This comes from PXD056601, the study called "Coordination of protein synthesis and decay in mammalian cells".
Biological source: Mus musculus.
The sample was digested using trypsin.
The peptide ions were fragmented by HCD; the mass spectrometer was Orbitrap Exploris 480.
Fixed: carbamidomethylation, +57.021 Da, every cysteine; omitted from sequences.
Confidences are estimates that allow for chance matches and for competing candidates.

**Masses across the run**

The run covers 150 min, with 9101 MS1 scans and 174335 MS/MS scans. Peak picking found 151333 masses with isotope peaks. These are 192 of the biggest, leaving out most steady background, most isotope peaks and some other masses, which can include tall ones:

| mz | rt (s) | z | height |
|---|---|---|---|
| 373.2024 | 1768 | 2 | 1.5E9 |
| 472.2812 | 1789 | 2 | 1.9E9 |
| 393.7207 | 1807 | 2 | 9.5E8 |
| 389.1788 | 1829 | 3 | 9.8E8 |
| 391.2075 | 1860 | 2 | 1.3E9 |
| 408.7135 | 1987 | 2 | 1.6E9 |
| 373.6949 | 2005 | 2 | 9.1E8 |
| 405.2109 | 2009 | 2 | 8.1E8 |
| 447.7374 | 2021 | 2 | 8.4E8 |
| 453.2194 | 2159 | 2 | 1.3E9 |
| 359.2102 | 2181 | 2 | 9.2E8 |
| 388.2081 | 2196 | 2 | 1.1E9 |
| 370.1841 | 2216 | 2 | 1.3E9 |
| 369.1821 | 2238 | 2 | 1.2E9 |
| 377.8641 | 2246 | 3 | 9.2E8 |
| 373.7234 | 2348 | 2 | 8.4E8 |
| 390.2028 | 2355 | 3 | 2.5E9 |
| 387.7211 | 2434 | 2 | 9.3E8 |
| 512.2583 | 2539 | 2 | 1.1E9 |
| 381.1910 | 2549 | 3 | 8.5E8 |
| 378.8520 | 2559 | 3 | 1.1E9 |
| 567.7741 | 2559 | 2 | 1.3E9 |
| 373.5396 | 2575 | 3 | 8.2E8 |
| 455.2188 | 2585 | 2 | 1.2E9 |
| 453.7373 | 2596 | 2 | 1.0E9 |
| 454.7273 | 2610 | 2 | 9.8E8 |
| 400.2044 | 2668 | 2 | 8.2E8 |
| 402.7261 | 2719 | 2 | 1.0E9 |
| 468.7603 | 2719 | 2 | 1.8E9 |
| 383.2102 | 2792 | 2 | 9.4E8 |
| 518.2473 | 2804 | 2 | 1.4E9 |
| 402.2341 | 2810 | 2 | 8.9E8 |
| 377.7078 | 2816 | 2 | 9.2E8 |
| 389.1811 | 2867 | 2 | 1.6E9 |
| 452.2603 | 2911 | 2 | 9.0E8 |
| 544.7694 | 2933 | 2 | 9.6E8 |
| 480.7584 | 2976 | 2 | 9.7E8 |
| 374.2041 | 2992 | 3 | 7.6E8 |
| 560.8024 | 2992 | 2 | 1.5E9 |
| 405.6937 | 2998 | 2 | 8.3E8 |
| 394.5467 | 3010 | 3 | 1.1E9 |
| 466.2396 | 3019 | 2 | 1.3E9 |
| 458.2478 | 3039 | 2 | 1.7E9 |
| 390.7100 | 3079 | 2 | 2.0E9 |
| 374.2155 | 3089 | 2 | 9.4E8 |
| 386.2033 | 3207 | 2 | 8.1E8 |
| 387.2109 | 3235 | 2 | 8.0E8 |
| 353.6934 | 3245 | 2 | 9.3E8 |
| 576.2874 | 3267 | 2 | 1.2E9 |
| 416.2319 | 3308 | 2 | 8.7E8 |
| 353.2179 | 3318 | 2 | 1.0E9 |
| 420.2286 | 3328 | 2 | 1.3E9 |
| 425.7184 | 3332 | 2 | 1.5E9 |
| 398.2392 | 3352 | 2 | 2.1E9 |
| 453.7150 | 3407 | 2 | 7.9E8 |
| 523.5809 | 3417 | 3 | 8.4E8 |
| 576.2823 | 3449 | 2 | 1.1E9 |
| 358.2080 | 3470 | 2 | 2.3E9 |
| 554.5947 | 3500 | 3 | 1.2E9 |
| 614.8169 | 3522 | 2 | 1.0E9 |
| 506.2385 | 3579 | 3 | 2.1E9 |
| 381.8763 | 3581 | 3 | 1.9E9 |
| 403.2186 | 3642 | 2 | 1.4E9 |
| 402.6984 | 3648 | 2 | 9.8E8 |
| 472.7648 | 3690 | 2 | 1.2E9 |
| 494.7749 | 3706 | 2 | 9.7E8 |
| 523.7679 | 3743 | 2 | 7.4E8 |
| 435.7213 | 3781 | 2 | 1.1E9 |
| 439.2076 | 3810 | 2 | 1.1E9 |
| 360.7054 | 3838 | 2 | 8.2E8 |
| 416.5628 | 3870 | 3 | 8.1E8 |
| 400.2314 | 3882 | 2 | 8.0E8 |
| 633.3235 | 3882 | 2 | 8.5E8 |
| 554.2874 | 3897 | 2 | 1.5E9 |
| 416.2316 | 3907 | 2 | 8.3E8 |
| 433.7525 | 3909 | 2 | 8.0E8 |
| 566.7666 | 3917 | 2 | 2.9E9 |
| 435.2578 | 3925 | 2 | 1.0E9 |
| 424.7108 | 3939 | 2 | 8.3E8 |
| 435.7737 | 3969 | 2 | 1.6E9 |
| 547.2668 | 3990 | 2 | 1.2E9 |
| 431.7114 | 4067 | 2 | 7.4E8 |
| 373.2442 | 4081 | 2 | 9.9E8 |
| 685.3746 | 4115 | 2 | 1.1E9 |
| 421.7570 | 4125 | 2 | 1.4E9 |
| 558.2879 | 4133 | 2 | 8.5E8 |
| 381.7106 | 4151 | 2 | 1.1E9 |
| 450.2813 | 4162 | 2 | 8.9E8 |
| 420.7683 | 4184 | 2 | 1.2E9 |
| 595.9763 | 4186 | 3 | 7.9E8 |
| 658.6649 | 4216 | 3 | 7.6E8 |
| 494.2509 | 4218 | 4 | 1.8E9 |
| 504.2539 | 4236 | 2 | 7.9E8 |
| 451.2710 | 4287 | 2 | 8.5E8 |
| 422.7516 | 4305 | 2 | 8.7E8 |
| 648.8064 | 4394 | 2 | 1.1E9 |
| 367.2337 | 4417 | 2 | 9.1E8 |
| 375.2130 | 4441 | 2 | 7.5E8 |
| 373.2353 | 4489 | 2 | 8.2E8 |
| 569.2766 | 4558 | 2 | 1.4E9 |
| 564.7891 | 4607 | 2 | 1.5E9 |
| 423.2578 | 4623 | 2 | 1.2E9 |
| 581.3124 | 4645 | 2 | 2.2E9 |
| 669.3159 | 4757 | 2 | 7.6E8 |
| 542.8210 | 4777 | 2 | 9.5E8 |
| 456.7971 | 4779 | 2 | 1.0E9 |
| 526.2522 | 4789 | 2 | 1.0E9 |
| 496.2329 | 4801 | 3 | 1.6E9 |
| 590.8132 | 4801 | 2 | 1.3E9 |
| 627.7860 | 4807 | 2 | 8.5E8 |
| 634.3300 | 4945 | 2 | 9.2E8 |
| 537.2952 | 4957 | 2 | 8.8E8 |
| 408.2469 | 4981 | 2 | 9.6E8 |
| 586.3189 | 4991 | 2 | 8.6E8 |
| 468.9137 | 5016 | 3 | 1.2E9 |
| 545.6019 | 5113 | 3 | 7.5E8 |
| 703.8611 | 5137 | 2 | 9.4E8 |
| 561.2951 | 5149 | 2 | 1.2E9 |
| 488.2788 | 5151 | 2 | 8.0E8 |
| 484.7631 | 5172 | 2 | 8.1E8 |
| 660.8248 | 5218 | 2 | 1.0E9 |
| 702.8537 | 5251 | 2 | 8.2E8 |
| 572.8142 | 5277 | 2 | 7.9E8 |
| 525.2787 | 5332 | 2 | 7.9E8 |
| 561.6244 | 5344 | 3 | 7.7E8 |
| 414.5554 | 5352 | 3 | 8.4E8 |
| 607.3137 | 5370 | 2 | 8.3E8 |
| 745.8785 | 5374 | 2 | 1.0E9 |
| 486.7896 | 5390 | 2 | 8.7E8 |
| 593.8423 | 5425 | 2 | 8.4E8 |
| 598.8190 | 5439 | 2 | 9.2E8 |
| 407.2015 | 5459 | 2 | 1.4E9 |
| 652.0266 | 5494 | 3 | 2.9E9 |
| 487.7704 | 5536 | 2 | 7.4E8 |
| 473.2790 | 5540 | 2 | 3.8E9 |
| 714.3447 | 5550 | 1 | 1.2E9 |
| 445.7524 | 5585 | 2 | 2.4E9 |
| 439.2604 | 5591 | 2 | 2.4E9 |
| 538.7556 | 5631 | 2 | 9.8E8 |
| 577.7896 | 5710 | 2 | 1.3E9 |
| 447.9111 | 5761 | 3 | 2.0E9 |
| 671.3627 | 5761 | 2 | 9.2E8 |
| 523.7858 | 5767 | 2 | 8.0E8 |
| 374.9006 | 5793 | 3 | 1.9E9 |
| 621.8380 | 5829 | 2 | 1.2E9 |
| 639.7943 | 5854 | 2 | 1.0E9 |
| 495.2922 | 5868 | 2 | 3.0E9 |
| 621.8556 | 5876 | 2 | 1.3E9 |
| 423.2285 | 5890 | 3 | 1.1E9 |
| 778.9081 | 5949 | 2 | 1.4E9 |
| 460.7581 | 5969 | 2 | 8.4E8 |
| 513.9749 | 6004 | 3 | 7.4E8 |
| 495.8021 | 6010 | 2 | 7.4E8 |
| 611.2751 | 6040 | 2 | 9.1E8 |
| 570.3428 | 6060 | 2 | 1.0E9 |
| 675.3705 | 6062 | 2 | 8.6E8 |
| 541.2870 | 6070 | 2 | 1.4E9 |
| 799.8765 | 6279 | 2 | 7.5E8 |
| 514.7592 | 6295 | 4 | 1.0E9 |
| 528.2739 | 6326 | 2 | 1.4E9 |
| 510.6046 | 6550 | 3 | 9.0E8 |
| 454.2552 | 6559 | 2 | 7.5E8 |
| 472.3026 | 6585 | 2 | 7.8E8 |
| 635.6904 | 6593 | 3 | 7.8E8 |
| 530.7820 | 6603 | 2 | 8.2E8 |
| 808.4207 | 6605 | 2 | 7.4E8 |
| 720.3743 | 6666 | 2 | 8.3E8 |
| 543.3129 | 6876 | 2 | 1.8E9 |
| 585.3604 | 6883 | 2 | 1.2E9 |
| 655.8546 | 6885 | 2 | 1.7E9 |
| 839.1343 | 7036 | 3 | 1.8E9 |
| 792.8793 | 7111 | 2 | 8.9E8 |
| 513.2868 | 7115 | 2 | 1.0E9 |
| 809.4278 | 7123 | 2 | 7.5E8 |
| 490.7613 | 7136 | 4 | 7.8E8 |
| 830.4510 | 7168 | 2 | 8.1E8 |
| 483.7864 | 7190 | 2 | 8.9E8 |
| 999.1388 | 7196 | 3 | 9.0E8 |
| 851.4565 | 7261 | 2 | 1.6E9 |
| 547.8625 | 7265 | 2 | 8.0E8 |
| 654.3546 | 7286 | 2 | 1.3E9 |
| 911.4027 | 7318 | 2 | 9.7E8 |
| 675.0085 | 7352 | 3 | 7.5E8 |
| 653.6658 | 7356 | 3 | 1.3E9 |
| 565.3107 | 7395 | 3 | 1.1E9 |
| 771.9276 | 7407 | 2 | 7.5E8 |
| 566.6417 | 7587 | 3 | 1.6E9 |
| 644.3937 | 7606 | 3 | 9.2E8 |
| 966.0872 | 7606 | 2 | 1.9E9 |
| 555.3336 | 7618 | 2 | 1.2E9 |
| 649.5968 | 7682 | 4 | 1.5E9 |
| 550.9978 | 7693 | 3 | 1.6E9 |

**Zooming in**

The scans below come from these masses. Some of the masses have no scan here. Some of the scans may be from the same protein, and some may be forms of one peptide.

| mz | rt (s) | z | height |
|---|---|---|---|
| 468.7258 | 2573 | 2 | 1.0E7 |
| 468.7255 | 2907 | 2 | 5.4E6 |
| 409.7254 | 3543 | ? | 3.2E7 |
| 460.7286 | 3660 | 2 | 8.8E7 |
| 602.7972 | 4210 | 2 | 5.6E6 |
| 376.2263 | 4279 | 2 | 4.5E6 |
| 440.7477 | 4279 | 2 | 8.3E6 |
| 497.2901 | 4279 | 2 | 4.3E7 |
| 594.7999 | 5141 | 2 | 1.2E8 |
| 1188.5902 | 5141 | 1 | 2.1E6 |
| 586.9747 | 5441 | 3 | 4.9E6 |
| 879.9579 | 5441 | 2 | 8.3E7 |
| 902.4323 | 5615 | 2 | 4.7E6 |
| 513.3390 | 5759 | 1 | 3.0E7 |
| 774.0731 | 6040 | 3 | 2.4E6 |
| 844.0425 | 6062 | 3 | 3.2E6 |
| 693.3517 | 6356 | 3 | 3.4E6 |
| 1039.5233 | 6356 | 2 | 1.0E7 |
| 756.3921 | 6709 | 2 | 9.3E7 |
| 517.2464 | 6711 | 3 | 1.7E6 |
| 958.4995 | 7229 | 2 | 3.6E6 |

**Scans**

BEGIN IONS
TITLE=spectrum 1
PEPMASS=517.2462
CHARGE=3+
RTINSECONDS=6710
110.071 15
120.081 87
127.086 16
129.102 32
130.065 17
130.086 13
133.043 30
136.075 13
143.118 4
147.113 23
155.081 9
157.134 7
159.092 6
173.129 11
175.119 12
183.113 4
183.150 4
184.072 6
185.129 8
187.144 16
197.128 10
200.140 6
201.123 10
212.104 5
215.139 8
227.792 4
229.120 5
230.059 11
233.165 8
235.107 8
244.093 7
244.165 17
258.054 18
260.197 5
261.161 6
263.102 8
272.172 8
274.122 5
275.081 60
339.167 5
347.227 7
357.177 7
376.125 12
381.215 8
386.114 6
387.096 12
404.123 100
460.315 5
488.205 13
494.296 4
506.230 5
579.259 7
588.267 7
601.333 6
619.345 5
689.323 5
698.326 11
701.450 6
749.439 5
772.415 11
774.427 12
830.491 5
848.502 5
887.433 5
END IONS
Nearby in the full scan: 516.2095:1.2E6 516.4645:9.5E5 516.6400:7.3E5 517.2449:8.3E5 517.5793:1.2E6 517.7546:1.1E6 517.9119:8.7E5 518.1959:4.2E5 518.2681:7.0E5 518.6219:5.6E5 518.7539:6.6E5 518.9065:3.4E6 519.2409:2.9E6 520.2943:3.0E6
Fragment ions:
- 127.09: a2+
- 129.10: y1-H2O+
- 130.09: y1-NH3+
- 147.11: y1+
- 155.08: b2+
- 212.10: b3+
- 244.17: y2+
- 689.32: y13-H2O++
- 698.33: y13++
Top candidate: GPGVDLPSVDLSMPK with a calcium ion in place of two protons (+37.947 Da); the site is not settled
Assignment confidence: 0.40
Competing matches: TVWDWELMNDIK (0.10); anything else (0.50)
From: AHNAK nucleoprotein (Ahnak, E9Q616), if the peptide is right

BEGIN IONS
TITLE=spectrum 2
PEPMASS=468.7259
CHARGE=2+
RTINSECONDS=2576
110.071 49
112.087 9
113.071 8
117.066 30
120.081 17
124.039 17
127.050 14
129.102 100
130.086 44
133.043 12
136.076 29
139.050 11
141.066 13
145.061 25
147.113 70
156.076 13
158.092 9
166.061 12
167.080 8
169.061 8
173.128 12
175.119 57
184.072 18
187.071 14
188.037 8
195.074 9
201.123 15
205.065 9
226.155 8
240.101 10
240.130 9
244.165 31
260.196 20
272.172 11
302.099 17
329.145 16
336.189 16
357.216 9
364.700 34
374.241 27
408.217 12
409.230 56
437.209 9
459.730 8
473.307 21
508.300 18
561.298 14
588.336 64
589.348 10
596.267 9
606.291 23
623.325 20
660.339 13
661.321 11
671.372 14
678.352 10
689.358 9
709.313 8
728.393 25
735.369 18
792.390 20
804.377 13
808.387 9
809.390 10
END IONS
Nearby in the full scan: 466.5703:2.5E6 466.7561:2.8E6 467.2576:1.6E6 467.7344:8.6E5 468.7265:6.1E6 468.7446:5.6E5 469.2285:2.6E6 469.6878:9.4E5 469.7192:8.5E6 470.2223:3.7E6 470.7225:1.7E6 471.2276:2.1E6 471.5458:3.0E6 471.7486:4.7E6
Fragment ions:
- 117.07: a2+
- 127.05: b2-H2O+
- 129.10: y1-H2O+
- 130.09: y1-NH3+
- 145.06: b2+
- 147.11: y1+
- 184.07: b3-H2O+
- 260.20: y2+
- 329.15: internal DVN
- 357.22: y3-NH3+
- 374.24: y3+
- 473.31: y4+
- 588.34: y5+
- 671.37: y6-CH4SO+
- 728.39: y7-CH4SO+
- 735.37: y6+
- 792.39: y7+
Top candidate: GSGM(+15.99)DVNLK
Assignment confidence: 0.99
From: AHNAK nucleoprotein (Ahnak, E9Q616)

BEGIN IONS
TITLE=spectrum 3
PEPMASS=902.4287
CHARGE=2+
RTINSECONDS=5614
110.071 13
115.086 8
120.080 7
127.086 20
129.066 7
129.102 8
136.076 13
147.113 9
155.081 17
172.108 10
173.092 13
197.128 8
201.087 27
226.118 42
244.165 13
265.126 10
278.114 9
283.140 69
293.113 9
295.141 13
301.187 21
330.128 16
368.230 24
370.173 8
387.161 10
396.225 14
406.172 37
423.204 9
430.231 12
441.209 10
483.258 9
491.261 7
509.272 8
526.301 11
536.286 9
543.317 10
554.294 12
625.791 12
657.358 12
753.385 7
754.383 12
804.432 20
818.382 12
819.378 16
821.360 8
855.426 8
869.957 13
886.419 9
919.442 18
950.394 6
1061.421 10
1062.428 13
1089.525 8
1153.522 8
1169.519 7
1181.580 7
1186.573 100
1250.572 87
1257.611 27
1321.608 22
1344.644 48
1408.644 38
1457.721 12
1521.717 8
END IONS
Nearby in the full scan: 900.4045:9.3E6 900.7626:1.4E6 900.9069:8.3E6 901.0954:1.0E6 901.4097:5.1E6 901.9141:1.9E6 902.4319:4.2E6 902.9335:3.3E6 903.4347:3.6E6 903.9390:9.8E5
Fragment ions:
- 120.08: imm(F)
- 127.09: a2+
- 129.10: y1-H2O+
- 147.11: y1+
- 155.08: b2+
- 226.12: internal PQ
- 244.17: y2+
- 265.13: b3-H2O+
- 283.14: b3+
- 301.19: y3+
- 368.23: a4+
- 396.23: b4+
- 430.23: y4+
- 483.26: b5+
- 526.30: a6+
- 536.29: b6-H2O+
- 543.32: y5+
- 554.29: b6+
- 625.79: y11++
- 657.36: y6+
- 804.43: y7+
- 919.44: y8+
- 1089.53: y10-CH4SO+
- 1153.52: y10+
- 1186.57: y11-CH4SO+
- 1250.57: y11+
- 1257.61: y12-CH4SO+
- 1321.61: y12+
- 1344.64: y13-CH4SO+
- 1408.64: y13+
- 1457.72: y14-CH4SO+
- 1521.72: y14+
Top candidate: GPQISAPSM(+15.99)DFNLEGPK
Assignment confidence: 0.99
From: AHNAK nucleoprotein (Ahnak, E9Q616)

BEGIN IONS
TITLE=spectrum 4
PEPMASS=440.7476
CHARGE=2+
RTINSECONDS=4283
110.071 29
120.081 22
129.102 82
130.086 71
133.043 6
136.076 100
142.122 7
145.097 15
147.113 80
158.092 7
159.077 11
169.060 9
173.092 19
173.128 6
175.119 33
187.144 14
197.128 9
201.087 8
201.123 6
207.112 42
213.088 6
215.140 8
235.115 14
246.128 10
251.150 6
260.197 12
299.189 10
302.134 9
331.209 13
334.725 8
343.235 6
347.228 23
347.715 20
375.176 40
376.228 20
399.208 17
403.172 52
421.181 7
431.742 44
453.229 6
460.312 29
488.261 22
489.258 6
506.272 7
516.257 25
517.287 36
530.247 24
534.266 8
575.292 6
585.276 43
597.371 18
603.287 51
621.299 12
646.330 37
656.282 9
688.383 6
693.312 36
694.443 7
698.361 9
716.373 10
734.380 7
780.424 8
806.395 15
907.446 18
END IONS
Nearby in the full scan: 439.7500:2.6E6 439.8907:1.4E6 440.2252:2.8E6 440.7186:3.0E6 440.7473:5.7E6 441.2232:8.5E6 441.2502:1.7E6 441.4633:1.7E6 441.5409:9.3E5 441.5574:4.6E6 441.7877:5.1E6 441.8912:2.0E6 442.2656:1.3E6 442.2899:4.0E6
Fragment ions:
- 110.07: imm(H)
- 129.10: y1-H2O+
- 130.09: y1-NH3+
- 147.11: y1+
- 159.08: a2+
- 169.06: b2-H2O+
- 173.13: internal LS-CO
- 201.12: internal LS
- 251.15: internal HL
- 260.20: y2+
- 299.19: y5++
- 347.23: y3+
- 347.72: y6++
- 376.23: y7++
- 403.17: b4-H2O+
- 421.18: b4+
- 431.74: prec-H2O++
- 460.31: y4+
- 506.27: a5+
- 516.26: b5-H2O+
- 534.27: b5+
- 597.37: y5+
- 603.29: b6-H2O+
- 621.30: b6+
- 716.37: b7-H2O+
- 734.38: b7+
Top candidate: EGPHLSLK
Assignment confidence: 0.99
From: AHNAK nucleoprotein (Ahnak, E9Q616)

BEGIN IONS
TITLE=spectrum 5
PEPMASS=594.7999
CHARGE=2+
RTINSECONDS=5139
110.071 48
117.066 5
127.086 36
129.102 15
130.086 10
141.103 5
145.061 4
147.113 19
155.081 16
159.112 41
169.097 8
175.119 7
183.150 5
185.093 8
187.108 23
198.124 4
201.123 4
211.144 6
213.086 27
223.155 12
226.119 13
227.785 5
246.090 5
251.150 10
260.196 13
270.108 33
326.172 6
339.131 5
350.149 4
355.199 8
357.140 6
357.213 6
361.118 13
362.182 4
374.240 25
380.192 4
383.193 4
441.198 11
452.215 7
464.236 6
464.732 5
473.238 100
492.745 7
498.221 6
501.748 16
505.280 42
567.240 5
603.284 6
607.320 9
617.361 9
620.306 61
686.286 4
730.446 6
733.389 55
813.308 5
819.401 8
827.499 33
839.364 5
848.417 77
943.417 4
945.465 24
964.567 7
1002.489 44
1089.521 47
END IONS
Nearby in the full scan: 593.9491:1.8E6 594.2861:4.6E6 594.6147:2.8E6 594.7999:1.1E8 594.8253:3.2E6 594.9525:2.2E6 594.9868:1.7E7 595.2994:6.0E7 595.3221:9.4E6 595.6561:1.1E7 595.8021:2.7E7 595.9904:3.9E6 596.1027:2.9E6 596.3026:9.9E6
Fragment ions:
- 117.07: internal SG-CO
- 127.09: internal GP-CO
- 129.10: y1-H2O+
- 130.09: y1-NH3+
- 145.06: internal SG
- 147.11: y1+
- 155.08: internal GP
- 159.11: a2+
- 169.10: b2-H2O+
- 185.09: internal PD-CO
- 187.11: b2+
- 213.09: internal PD
- 226.12: b3-H2O+
- 246.09: internal MN
- 260.20: y2+
- 270.11: internal GPD
- 326.17: internal PDL
- 357.14: internal SGPD
- 357.21: y3-NH3+
- 361.12: internal DMN
- 374.24: y3+
- 383.19: internal GPDL
- 441.20: internal PDLD
- 464.24: y8-H2O++
- 473.24: y8++
- 492.75: y9-H2O++
- 501.75: y9++
- 505.28: y4+
- 603.28: y5-NH3+
- 620.31: y5+
- 733.39: y6+
- 848.42: y7+
- 945.47: y8+
- 1002.49: y9+
- 1089.52: y10+
Top candidate: VSGPDLDMNLK
Assignment confidence: 0.99
From: AHNAK nucleoprotein (Ahnak, E9Q616)
Likely interfering peptide: HLEINPDHPIVETLR [z=3] - y1+ 175.12, b2+ 251.15, b3+ 380.19, b5+ 607.32, y5+ 617.36, y6+ 730.45, b7+ 819.40, y7+ 827.50

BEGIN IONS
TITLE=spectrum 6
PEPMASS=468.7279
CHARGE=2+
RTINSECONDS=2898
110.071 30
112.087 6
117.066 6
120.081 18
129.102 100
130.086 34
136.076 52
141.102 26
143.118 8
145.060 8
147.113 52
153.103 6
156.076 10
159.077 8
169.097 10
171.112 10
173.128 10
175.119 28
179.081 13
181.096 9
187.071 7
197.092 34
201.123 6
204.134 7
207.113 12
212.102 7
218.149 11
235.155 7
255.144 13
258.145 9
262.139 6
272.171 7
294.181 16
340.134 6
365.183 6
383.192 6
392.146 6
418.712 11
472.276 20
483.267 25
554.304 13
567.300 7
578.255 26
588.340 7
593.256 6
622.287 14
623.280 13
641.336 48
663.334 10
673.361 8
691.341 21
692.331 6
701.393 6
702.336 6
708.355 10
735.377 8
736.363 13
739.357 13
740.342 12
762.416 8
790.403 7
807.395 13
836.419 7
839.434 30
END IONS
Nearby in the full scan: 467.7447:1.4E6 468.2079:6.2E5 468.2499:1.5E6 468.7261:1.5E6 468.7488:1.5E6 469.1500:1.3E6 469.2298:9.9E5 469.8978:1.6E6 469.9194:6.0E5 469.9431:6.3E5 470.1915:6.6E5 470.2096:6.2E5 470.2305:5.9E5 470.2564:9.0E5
The same precursor as scan 2, but 5 min later. The peaks in common include scan 2's b2+, y1+, y5+ and y6+.
Fragment ions:
- 117.07: a2+
- 129.10: y1-H2O+
- 130.09: y1-NH3+
- 145.06: b2+
- 147.11: y1+
- 588.34: y5+
- 735.38: y6+
Top candidate: GSGM(+15.99)DVNLK
Assignment confidence: 0.90
From: AHNAK nucleoprotein (Ahnak, E9Q616)

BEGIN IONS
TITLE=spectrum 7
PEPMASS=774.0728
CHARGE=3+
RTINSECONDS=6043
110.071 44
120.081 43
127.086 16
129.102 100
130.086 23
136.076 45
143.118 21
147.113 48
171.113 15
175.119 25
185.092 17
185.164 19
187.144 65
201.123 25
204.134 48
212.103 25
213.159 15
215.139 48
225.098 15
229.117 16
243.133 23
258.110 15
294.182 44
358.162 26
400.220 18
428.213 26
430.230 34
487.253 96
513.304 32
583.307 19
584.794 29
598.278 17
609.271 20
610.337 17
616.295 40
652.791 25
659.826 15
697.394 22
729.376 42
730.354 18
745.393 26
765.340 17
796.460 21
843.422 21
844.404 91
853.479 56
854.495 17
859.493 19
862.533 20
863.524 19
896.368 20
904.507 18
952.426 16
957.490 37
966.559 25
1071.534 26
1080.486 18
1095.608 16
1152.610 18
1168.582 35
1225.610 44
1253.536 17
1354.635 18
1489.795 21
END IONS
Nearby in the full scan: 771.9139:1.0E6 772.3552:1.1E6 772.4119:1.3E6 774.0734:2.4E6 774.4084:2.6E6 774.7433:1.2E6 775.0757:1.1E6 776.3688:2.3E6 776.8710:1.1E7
Fragment ions:
- 129.10: y1-H2O+
- 130.09: y1-NH3+
- 143.12: internal GL-CO
- 147.11: y1+
- 171.11: internal GL
- 185.09: internal PS
- 201.12: internal ID-CO
- 204.13: y2+
- 212.10: internal PN
- 215.14: internal LE-CO
- 229.12: internal ID
- 243.13: internal LE
- 358.16: internal DLQ(+0.98)
- 400.22: internal KGDV
- 430.23: y4+
- 487.25: y5+
- 513.30: b5+
- 583.31: internal PSVGLE
- 584.79: y11++
- 598.28: y6-H2O+
- 616.30: y6+
- 697.39: b7+
- 729.38: y7+
- 796.46: b8+
- 844.40: y8+
- 853.48: b9+
- 957.49: y9+
- 966.56: b10+
- 1071.53: y10+
- 1095.61: b11+
- 1152.61: b12+
- 1168.58: y11+
- 1225.61: y12+
- 1354.64: y13+
Top candidate: IKGDVPSVGLEGPNIDLQ(+0.98)GPEGK
Assignment confidence: 0.99
From: AHNAK nucleoprotein (Ahnak, E9Q616)

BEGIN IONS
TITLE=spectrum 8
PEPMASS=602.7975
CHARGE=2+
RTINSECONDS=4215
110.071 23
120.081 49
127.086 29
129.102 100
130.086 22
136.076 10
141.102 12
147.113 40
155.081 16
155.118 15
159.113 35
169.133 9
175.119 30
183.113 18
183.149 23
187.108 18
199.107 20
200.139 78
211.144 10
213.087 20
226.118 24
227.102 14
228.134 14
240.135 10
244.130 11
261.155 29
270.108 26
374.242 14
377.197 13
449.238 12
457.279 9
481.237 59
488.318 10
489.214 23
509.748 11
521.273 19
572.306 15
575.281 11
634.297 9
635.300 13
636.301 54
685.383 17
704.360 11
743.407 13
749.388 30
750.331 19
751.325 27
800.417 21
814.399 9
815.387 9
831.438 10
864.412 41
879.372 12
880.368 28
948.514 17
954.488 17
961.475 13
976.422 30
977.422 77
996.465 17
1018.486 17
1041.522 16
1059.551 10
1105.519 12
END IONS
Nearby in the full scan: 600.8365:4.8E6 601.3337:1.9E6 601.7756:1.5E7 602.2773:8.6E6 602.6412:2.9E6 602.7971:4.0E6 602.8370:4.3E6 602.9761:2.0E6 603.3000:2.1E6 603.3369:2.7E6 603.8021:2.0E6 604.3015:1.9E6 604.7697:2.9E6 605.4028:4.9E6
Against scan 5, the neutral mass is about 16.00 Da heavier. Recurring here: scan 5's b2+, y1+ and y3+. Shifted by that mass: scan 5's y4+ to 521.27, y5+ to 636.30, y6+ to 749.39, y7+ to 864.41, y8+ to 961.48.
Fragment ions:
- 129.10: y1-H2O+
- 130.09: y1-NH3+
- 147.11: y1+
- 159.11: a2+
- 187.11: b2+
- 226.12: b3-H2O+
- 244.13: b3+
- 270.11: internal GPD
- 374.24: y3+
- 449.24: y8-CH4SO++
- 457.28: y4-CH4SO+
- 481.24: y8++
- 509.75: y9++
- 521.27: y4+
- 572.31: y5-CH4SO+
- 636.30: y5+
- 685.38: y6-CH4SO+
- 749.39: y6+
- 800.42: y7-CH4SO+
- 864.41: y7+
- 954.49: y9-CH4SO+
- 961.48: y8+
- 1018.49: y9+
- 1041.52: y10-CH4SO+
- 1105.52: y10+
Top candidate: VSGPDLDM(+15.99)NLK
Assignment confidence: 0.99
From: AHNAK nucleoprotein (Ahnak, E9Q616)

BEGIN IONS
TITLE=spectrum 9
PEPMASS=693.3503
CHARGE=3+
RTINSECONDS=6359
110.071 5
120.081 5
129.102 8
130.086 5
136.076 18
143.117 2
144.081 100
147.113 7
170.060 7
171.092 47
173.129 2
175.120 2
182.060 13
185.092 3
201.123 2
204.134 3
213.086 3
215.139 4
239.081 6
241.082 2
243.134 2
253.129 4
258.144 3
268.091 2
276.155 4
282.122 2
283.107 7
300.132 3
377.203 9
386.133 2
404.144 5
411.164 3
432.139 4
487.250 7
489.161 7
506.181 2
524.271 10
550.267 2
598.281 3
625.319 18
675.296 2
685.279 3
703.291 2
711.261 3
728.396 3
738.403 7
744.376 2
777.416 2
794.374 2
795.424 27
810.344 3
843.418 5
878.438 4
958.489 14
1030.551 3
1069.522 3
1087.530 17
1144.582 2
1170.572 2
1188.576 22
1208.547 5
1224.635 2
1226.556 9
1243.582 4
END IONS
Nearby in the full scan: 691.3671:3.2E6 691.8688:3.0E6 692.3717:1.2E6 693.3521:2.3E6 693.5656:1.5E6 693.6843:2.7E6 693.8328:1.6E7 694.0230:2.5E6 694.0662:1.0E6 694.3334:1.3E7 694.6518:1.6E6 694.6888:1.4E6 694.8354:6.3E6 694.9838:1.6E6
Compared with scan 7, the neutral mass is about 242.17 Da lighter. The peaks in common include that scan's y1+, y2+ and y5+.
Fragment ions:
- 129.10: y1-H2O+
- 130.09: y1-NH3+
- 147.11: y1+
- 204.13: y2+
- 487.25: y5+
- 598.28: y6-NH3+
- 728.40: y7+
- 843.42: y8+
Top candidate: GDVPSVGLEGPNIDLQGPEGK
Assignment confidence: 0.90
From: AHNAK nucleoprotein (Ahnak, E9Q616)

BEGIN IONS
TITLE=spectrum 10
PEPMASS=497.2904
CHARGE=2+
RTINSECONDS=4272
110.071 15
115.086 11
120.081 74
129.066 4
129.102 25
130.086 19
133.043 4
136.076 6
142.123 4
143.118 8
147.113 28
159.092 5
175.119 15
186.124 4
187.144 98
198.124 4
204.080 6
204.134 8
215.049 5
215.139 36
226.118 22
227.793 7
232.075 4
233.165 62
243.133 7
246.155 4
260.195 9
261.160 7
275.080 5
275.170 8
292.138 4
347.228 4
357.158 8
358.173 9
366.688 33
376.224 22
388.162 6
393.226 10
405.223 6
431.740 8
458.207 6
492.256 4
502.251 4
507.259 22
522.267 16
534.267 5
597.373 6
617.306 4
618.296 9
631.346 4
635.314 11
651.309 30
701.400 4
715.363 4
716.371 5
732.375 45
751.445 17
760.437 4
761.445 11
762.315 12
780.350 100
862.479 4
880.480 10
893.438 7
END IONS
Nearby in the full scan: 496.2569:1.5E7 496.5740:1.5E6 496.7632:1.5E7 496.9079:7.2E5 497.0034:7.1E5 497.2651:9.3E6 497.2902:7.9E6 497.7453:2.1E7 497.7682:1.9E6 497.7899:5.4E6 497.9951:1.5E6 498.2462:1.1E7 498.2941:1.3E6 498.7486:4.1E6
Relative to scan 4, this peptide measures about 113.09 Da heavier. The two peak together, so the shorter may have broken off the longer in the ion source. The peaks in common include scan 4's y1+, y2+, y3+, y5+ and y7++. Moved by the same mass: that scan's b4+ to 534.27 (b5+ here).
Fragment ions:
- 110.07: imm(H)
- 129.10: y1-H2O+
- 130.09: y1-NH3+
- 147.11: y1+
- 215.14: a2+
- 243.13: b2+
- 260.20: y2+
- 347.23: y3+
- 376.22: y7++
- 431.74: y8-H2O++
- 534.27: b5+
- 597.37: y5+
- 716.37: b7-H2O+
- 751.45: y7+
- 862.48: y8-H2O+
- 880.48: y8+
Top candidate: LEGPHLSLK
Assignment confidence: 0.99
From: AHNAK nucleoprotein (Ahnak, E9Q616)
Likely interfering peptide: TLEEEFAR [z=2] - y1+ 175.12, y2+ 246.16, y3+ 393.23, y4+ 522.27, y5+ 651.31, y6+ 780.35, y7+ 893.44

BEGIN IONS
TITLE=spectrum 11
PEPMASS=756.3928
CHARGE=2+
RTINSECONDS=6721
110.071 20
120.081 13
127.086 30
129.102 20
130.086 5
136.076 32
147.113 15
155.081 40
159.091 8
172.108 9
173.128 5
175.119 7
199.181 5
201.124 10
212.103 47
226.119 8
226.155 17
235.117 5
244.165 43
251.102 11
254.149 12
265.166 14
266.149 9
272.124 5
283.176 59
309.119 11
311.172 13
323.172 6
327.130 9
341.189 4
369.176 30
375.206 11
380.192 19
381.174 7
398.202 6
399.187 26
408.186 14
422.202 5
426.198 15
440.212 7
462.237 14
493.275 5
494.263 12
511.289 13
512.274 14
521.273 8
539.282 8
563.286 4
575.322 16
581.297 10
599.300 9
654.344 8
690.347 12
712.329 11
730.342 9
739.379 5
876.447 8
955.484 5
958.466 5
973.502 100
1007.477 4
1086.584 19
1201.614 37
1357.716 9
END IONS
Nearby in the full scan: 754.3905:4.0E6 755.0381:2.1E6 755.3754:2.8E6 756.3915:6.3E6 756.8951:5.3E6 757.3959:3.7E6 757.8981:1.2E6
Fragment ions:
- 127.09: a2+
- 129.10: y1-H2O+
- 130.09: y1-NH3+
- 147.11: y1+
- 155.08: b2+
- 173.13: internal LS-CO
- 201.12: internal LS
- 212.10: b3+
- 226.16: y2-H2O+
- 244.17: y2+
- 254.15: internal PGV
- 272.12: internal GVD
- 283.18: a4+
- 311.17: b4+
- 369.18: internal PGVD
- 375.21: y3+
- 398.20: a5+
- 399.19: internal PSVD
- 408.19: b5-H2O+
- 426.20: b5+
- 462.24: y4+
- 511.29: a6+
- 512.27: internal PSVDL
- 521.27: b6-H2O+
- 539.28: b6+
- 575.32: y5+
- 599.30: internal PSVDLS
- 690.35: y6+
- 876.45: y8+
- 955.48: y9-H2O+
- 973.50: y9+
- 1086.58: y10+
- 1201.61: y11+
Top candidate: GPGVDLPSVDLSMPK
Assignment confidence: 0.99
From: AHNAK nucleoprotein (Ahnak, E9Q616)

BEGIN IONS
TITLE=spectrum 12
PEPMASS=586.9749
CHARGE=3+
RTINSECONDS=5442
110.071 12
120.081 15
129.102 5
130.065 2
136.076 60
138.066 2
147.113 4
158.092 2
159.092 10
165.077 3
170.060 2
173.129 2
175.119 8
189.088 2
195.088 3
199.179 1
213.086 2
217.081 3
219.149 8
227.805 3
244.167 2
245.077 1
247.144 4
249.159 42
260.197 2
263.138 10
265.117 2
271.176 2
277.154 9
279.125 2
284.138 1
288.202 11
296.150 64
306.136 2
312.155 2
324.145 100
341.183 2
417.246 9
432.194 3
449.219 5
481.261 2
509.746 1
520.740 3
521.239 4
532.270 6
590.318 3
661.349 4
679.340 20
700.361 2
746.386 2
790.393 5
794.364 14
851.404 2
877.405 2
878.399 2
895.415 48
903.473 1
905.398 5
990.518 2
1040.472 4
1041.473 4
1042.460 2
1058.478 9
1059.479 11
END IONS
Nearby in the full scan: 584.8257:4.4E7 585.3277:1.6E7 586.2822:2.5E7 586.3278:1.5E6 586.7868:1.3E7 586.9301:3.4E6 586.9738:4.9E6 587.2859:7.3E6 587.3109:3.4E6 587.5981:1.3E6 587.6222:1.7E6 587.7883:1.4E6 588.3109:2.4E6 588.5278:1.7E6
Fragment ions:
- 129.10: y1-H2O+
- 147.11: y1+
- 590.32: y6+
- 661.35: y7+
- 790.39: y8+
- 903.47: y9+
- 990.52: y10+
Top candidate: VSVATPDVSLEASEGAVK
Assignment confidence: 0.90
From: AHNAK nucleoprotein (Ahnak, E9Q616)
Likely interfering peptide: LYTDFDEIR [z=2] - y1+ 175.12, b2+ 277.15, y2+ 288.20, y3+ 417.25, y4+ 532.27, y5+ 679.34, y6+ 794.36, y7+ 895.42, y8+ 1058.48

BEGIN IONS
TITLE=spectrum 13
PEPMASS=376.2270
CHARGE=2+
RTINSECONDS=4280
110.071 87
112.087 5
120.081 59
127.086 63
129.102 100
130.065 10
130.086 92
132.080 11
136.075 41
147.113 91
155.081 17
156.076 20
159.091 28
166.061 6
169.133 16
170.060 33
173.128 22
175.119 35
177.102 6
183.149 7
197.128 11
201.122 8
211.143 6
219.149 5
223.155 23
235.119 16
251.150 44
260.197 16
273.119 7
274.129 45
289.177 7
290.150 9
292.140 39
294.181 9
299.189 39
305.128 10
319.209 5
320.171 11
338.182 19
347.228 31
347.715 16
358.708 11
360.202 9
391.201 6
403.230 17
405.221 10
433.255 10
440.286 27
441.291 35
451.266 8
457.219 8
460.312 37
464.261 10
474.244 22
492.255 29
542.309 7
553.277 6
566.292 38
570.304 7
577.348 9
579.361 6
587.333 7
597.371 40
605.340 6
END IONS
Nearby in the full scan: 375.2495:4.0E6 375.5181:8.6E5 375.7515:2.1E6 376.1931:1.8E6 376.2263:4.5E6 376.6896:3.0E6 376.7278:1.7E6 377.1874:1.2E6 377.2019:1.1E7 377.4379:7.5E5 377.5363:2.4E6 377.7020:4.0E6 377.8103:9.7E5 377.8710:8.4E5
Against scan 4, this peptide measures about 129.04 Da lighter. The two peak together, so the shorter may have broken off the longer in the ion source. Recurring here: that scan's y1+, y2+, y3+, y4+, y5+, y5++ and y6++. Shifted by that mass: scan 4's b4+ to 292.14 (b3+ here), b5+ to 405.22 (b4+ here), b6+ to 492.26 (b5+ here), b7+ to 605.34 (b6+ here).
Fragment ions:
- 110.07: imm(H)
- 127.09: a2+
- 129.10: y1-H2O+
- 130.09: y1-NH3+
- 147.11: y1+
- 155.08: b2+
- 173.13: internal LS-CO
- 201.12: internal LS
- 223.16: internal HL-CO
- 235.12: internal PH
- 251.15: internal HL
- 260.20: y2+
- 274.13: b3-H2O+
- 292.14: b3+
- 299.19: y5++
- 320.17: internal HLS-H2O
- 338.18: internal HLS
- 347.23: y3+
- 347.72: y6++
- 405.22: b4+
- 451.27: internal HLSL
- 460.31: y4+
- 464.26: a5+
- 474.24: b5-H2O+
- 492.26: b5+
- 577.35: a6+
- 579.36: y5-H2O+
- 587.33: b6-H2O+
- 597.37: y5+
- 605.34: b6+
Top candidate: GPHLSLK
Assignment confidence: 0.99
From: AHNAK nucleoprotein (Ahnak, E9Q616)

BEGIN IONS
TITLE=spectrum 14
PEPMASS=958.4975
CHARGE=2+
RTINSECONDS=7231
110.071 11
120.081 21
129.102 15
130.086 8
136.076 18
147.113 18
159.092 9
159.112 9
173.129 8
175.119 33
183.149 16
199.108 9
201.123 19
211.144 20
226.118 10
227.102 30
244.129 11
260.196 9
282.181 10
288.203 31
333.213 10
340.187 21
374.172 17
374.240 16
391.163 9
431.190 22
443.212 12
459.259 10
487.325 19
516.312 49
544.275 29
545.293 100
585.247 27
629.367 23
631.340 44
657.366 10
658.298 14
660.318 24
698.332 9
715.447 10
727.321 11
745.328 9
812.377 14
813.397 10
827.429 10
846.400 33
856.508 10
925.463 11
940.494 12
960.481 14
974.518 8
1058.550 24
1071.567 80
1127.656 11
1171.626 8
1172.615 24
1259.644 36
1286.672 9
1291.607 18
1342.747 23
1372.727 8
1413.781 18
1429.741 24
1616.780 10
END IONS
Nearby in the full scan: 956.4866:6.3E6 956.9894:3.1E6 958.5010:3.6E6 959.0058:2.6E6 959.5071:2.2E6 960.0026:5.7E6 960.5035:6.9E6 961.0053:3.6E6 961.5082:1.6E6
Fragment ions:
- 120.08: imm(F)
- 129.10: y1-H2O+
- 130.09: y1-NH3+
- 147.11: y1+
- 183.15: a2+
- 211.14: b2+
- 260.20: y2+
- 340.19: b3+
- 374.17: internal PQ(+0.98)F
- 374.24: y3+
- 431.19: internal PQ(+0.98)FG
- 487.33: y4+
- 544.28: b5+
- 585.25: internal PGSDLD
- 629.37: a6+
- 657.37: b6+
- 715.45: y6+
- 827.43: b8-H2O+
- 925.46: b9-NH3+
- 974.52: y9+
- 1071.57: y10+
- 1172.62: y11+
- 1259.64: y12+
- 1372.73: y13+
- 1429.74: y14+
Top candidate: LPQ(+0.98)FGISTPGSDLDINIK
Assignment confidence: 0.99
From: AHNAK nucleoprotein (Ahnak, E9Q616)

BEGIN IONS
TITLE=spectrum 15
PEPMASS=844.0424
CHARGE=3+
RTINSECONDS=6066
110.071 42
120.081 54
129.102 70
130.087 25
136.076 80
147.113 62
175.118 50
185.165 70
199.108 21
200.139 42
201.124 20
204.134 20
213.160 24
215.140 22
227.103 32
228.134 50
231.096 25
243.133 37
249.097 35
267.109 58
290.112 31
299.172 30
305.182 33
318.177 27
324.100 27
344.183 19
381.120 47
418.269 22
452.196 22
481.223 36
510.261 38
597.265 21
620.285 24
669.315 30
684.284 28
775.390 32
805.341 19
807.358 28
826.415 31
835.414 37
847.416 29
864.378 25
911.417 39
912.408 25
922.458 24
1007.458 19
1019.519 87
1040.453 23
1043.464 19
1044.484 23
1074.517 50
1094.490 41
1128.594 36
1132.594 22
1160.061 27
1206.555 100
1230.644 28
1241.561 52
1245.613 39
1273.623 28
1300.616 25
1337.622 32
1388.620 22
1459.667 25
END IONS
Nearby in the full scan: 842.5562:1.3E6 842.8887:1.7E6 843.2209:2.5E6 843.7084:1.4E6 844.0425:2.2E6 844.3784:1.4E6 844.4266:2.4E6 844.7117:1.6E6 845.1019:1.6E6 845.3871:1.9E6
Fragment ions:
- 129.10: y1-H2O+
- 130.09: y1-NH3+
- 147.11: y1+
- 290.11: a3+
- 620.29: y6-CH4SO+
- 669.32: y13++
- 684.28: y6+
- 805.34: b8+
- 847.42: y9-CH4SO+
- 911.42: y9+
- 1040.45: y10+
- 1273.62: y13-CH4SO+
- 1337.62: y13+
Top candidate: MEGGSTEIGAQMPSLEGGLSTSDM(+15.99)K at M+1
Assignment confidence: 0.90
From: AHNAK nucleoprotein (Ahnak, E9Q616)

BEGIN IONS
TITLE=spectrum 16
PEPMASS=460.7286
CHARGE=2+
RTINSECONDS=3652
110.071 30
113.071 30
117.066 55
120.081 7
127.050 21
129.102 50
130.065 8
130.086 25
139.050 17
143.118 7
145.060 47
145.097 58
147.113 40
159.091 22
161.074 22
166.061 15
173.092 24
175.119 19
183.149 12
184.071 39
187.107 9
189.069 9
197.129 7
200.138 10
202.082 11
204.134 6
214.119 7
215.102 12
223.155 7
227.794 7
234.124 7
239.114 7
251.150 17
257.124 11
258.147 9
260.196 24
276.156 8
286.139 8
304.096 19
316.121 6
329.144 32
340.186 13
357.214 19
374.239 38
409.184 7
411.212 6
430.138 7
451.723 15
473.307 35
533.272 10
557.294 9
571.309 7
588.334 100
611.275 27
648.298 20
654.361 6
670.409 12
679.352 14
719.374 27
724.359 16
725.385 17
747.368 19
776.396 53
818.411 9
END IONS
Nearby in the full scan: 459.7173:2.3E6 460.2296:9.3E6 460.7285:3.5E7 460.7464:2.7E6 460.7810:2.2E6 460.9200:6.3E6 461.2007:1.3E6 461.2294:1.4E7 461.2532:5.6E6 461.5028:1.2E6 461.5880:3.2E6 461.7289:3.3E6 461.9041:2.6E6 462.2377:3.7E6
Against scan 2, this peptide measures about 15.99 Da lighter. The peaks in common include scan 2's b2+, y1+, y2+, y3+, y4+ and y5+. Moved by the same mass: scan 2's y6+ to 719.37, y7+ to 776.40.
Fragment ions:
- 117.07: a2+
- 127.05: b2-H2O+
- 129.10: y1-H2O+
- 130.09: y1-NH3+
- 145.06: b2+
- 147.11: y1+
- 161.07: internal GM-CO
- 184.07: b3-H2O+
- 187.11: internal DV-CO
- 189.07: internal GM
- 202.08: b3+
- 214.12: internal VN
- 215.10: internal DV
- 260.20: y2+
- 304.10: internal GMD
- 329.14: internal DVN
- 357.21: y3-NH3+
- 374.24: y3+
- 430.14: b5-H2O+
- 451.72: prec-H2O++
- 473.31: y4+
- 571.31: y5-NH3+
- 588.33: y5+
- 719.37: y6+
- 776.40: y7+
Top candidate: GSGMDVNLK
Assignment confidence: 0.99
From: AHNAK nucleoprotein (Ahnak, E9Q616)

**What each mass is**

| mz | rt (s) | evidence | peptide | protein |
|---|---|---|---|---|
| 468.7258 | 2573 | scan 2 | GSGM(+15.99)DVNLK | Ahnak |
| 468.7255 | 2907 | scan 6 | GSGM(+15.99)DVNLK | Ahnak |
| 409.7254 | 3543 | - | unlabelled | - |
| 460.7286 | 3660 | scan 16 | GSGMDVNLK | Ahnak |
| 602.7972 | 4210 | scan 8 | VSGPDLDM(+15.99)NLK | Ahnak |
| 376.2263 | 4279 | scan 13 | GPHLSLK | Ahnak |
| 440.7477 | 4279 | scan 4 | EGPHLSLK | Ahnak |
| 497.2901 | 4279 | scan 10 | LEGPHLSLK | Ahnak |
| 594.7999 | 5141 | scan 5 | VSGPDLDMNLK | Ahnak |
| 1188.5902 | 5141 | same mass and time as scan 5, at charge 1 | VSGPDLDMNLK | Ahnak |
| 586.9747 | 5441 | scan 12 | VSVATPDVSLEASEGAVK | Ahnak |
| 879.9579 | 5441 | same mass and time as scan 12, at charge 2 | VSVATPDVSLEASEGAVK | Ahnak |
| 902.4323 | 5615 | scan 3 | GPQISAPSM(+15.99)DFNLEGPK | Ahnak |
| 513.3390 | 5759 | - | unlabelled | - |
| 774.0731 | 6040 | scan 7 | IKGDVPSVGLEGPNIDLQ(+0.98)GPEGK | Ahnak |
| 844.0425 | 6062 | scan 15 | MEGGSTEIGAQMPSLEGGLSTSDM(+15.99)K at M+1 | Ahnak |
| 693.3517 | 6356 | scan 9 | GDVPSVGLEGPNIDLQGPEGK | Ahnak |
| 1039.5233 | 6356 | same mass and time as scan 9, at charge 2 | GDVPSVGLEGPNIDLQGPEGK | Ahnak |
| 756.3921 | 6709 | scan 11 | GPGVDLPSVDLSMPK | Ahnak |
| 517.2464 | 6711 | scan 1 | GPGVDLPSVDLSMPK + a calcium ion in place of two protons (+37.947 Da) (site open) (only a guess) | Ahnak, if the peptide is right |
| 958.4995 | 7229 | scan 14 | LPQ(+0.98)FGISTPGSDLDINIK | Ahnak |

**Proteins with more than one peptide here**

- Scans 2, 3, 4, 5, 6, 7, 8, 9, 10, 11, 12, 13, 14, 15 and 16: 12 peptides of AHNAK nucleoprotein (Ahnak, E9Q616). These scans cover residues 4988-5010, 5028-5087, 5165-5182, 5188-5205 and 5215-5240 of its 5656 residues. Scan 1 may belong here too.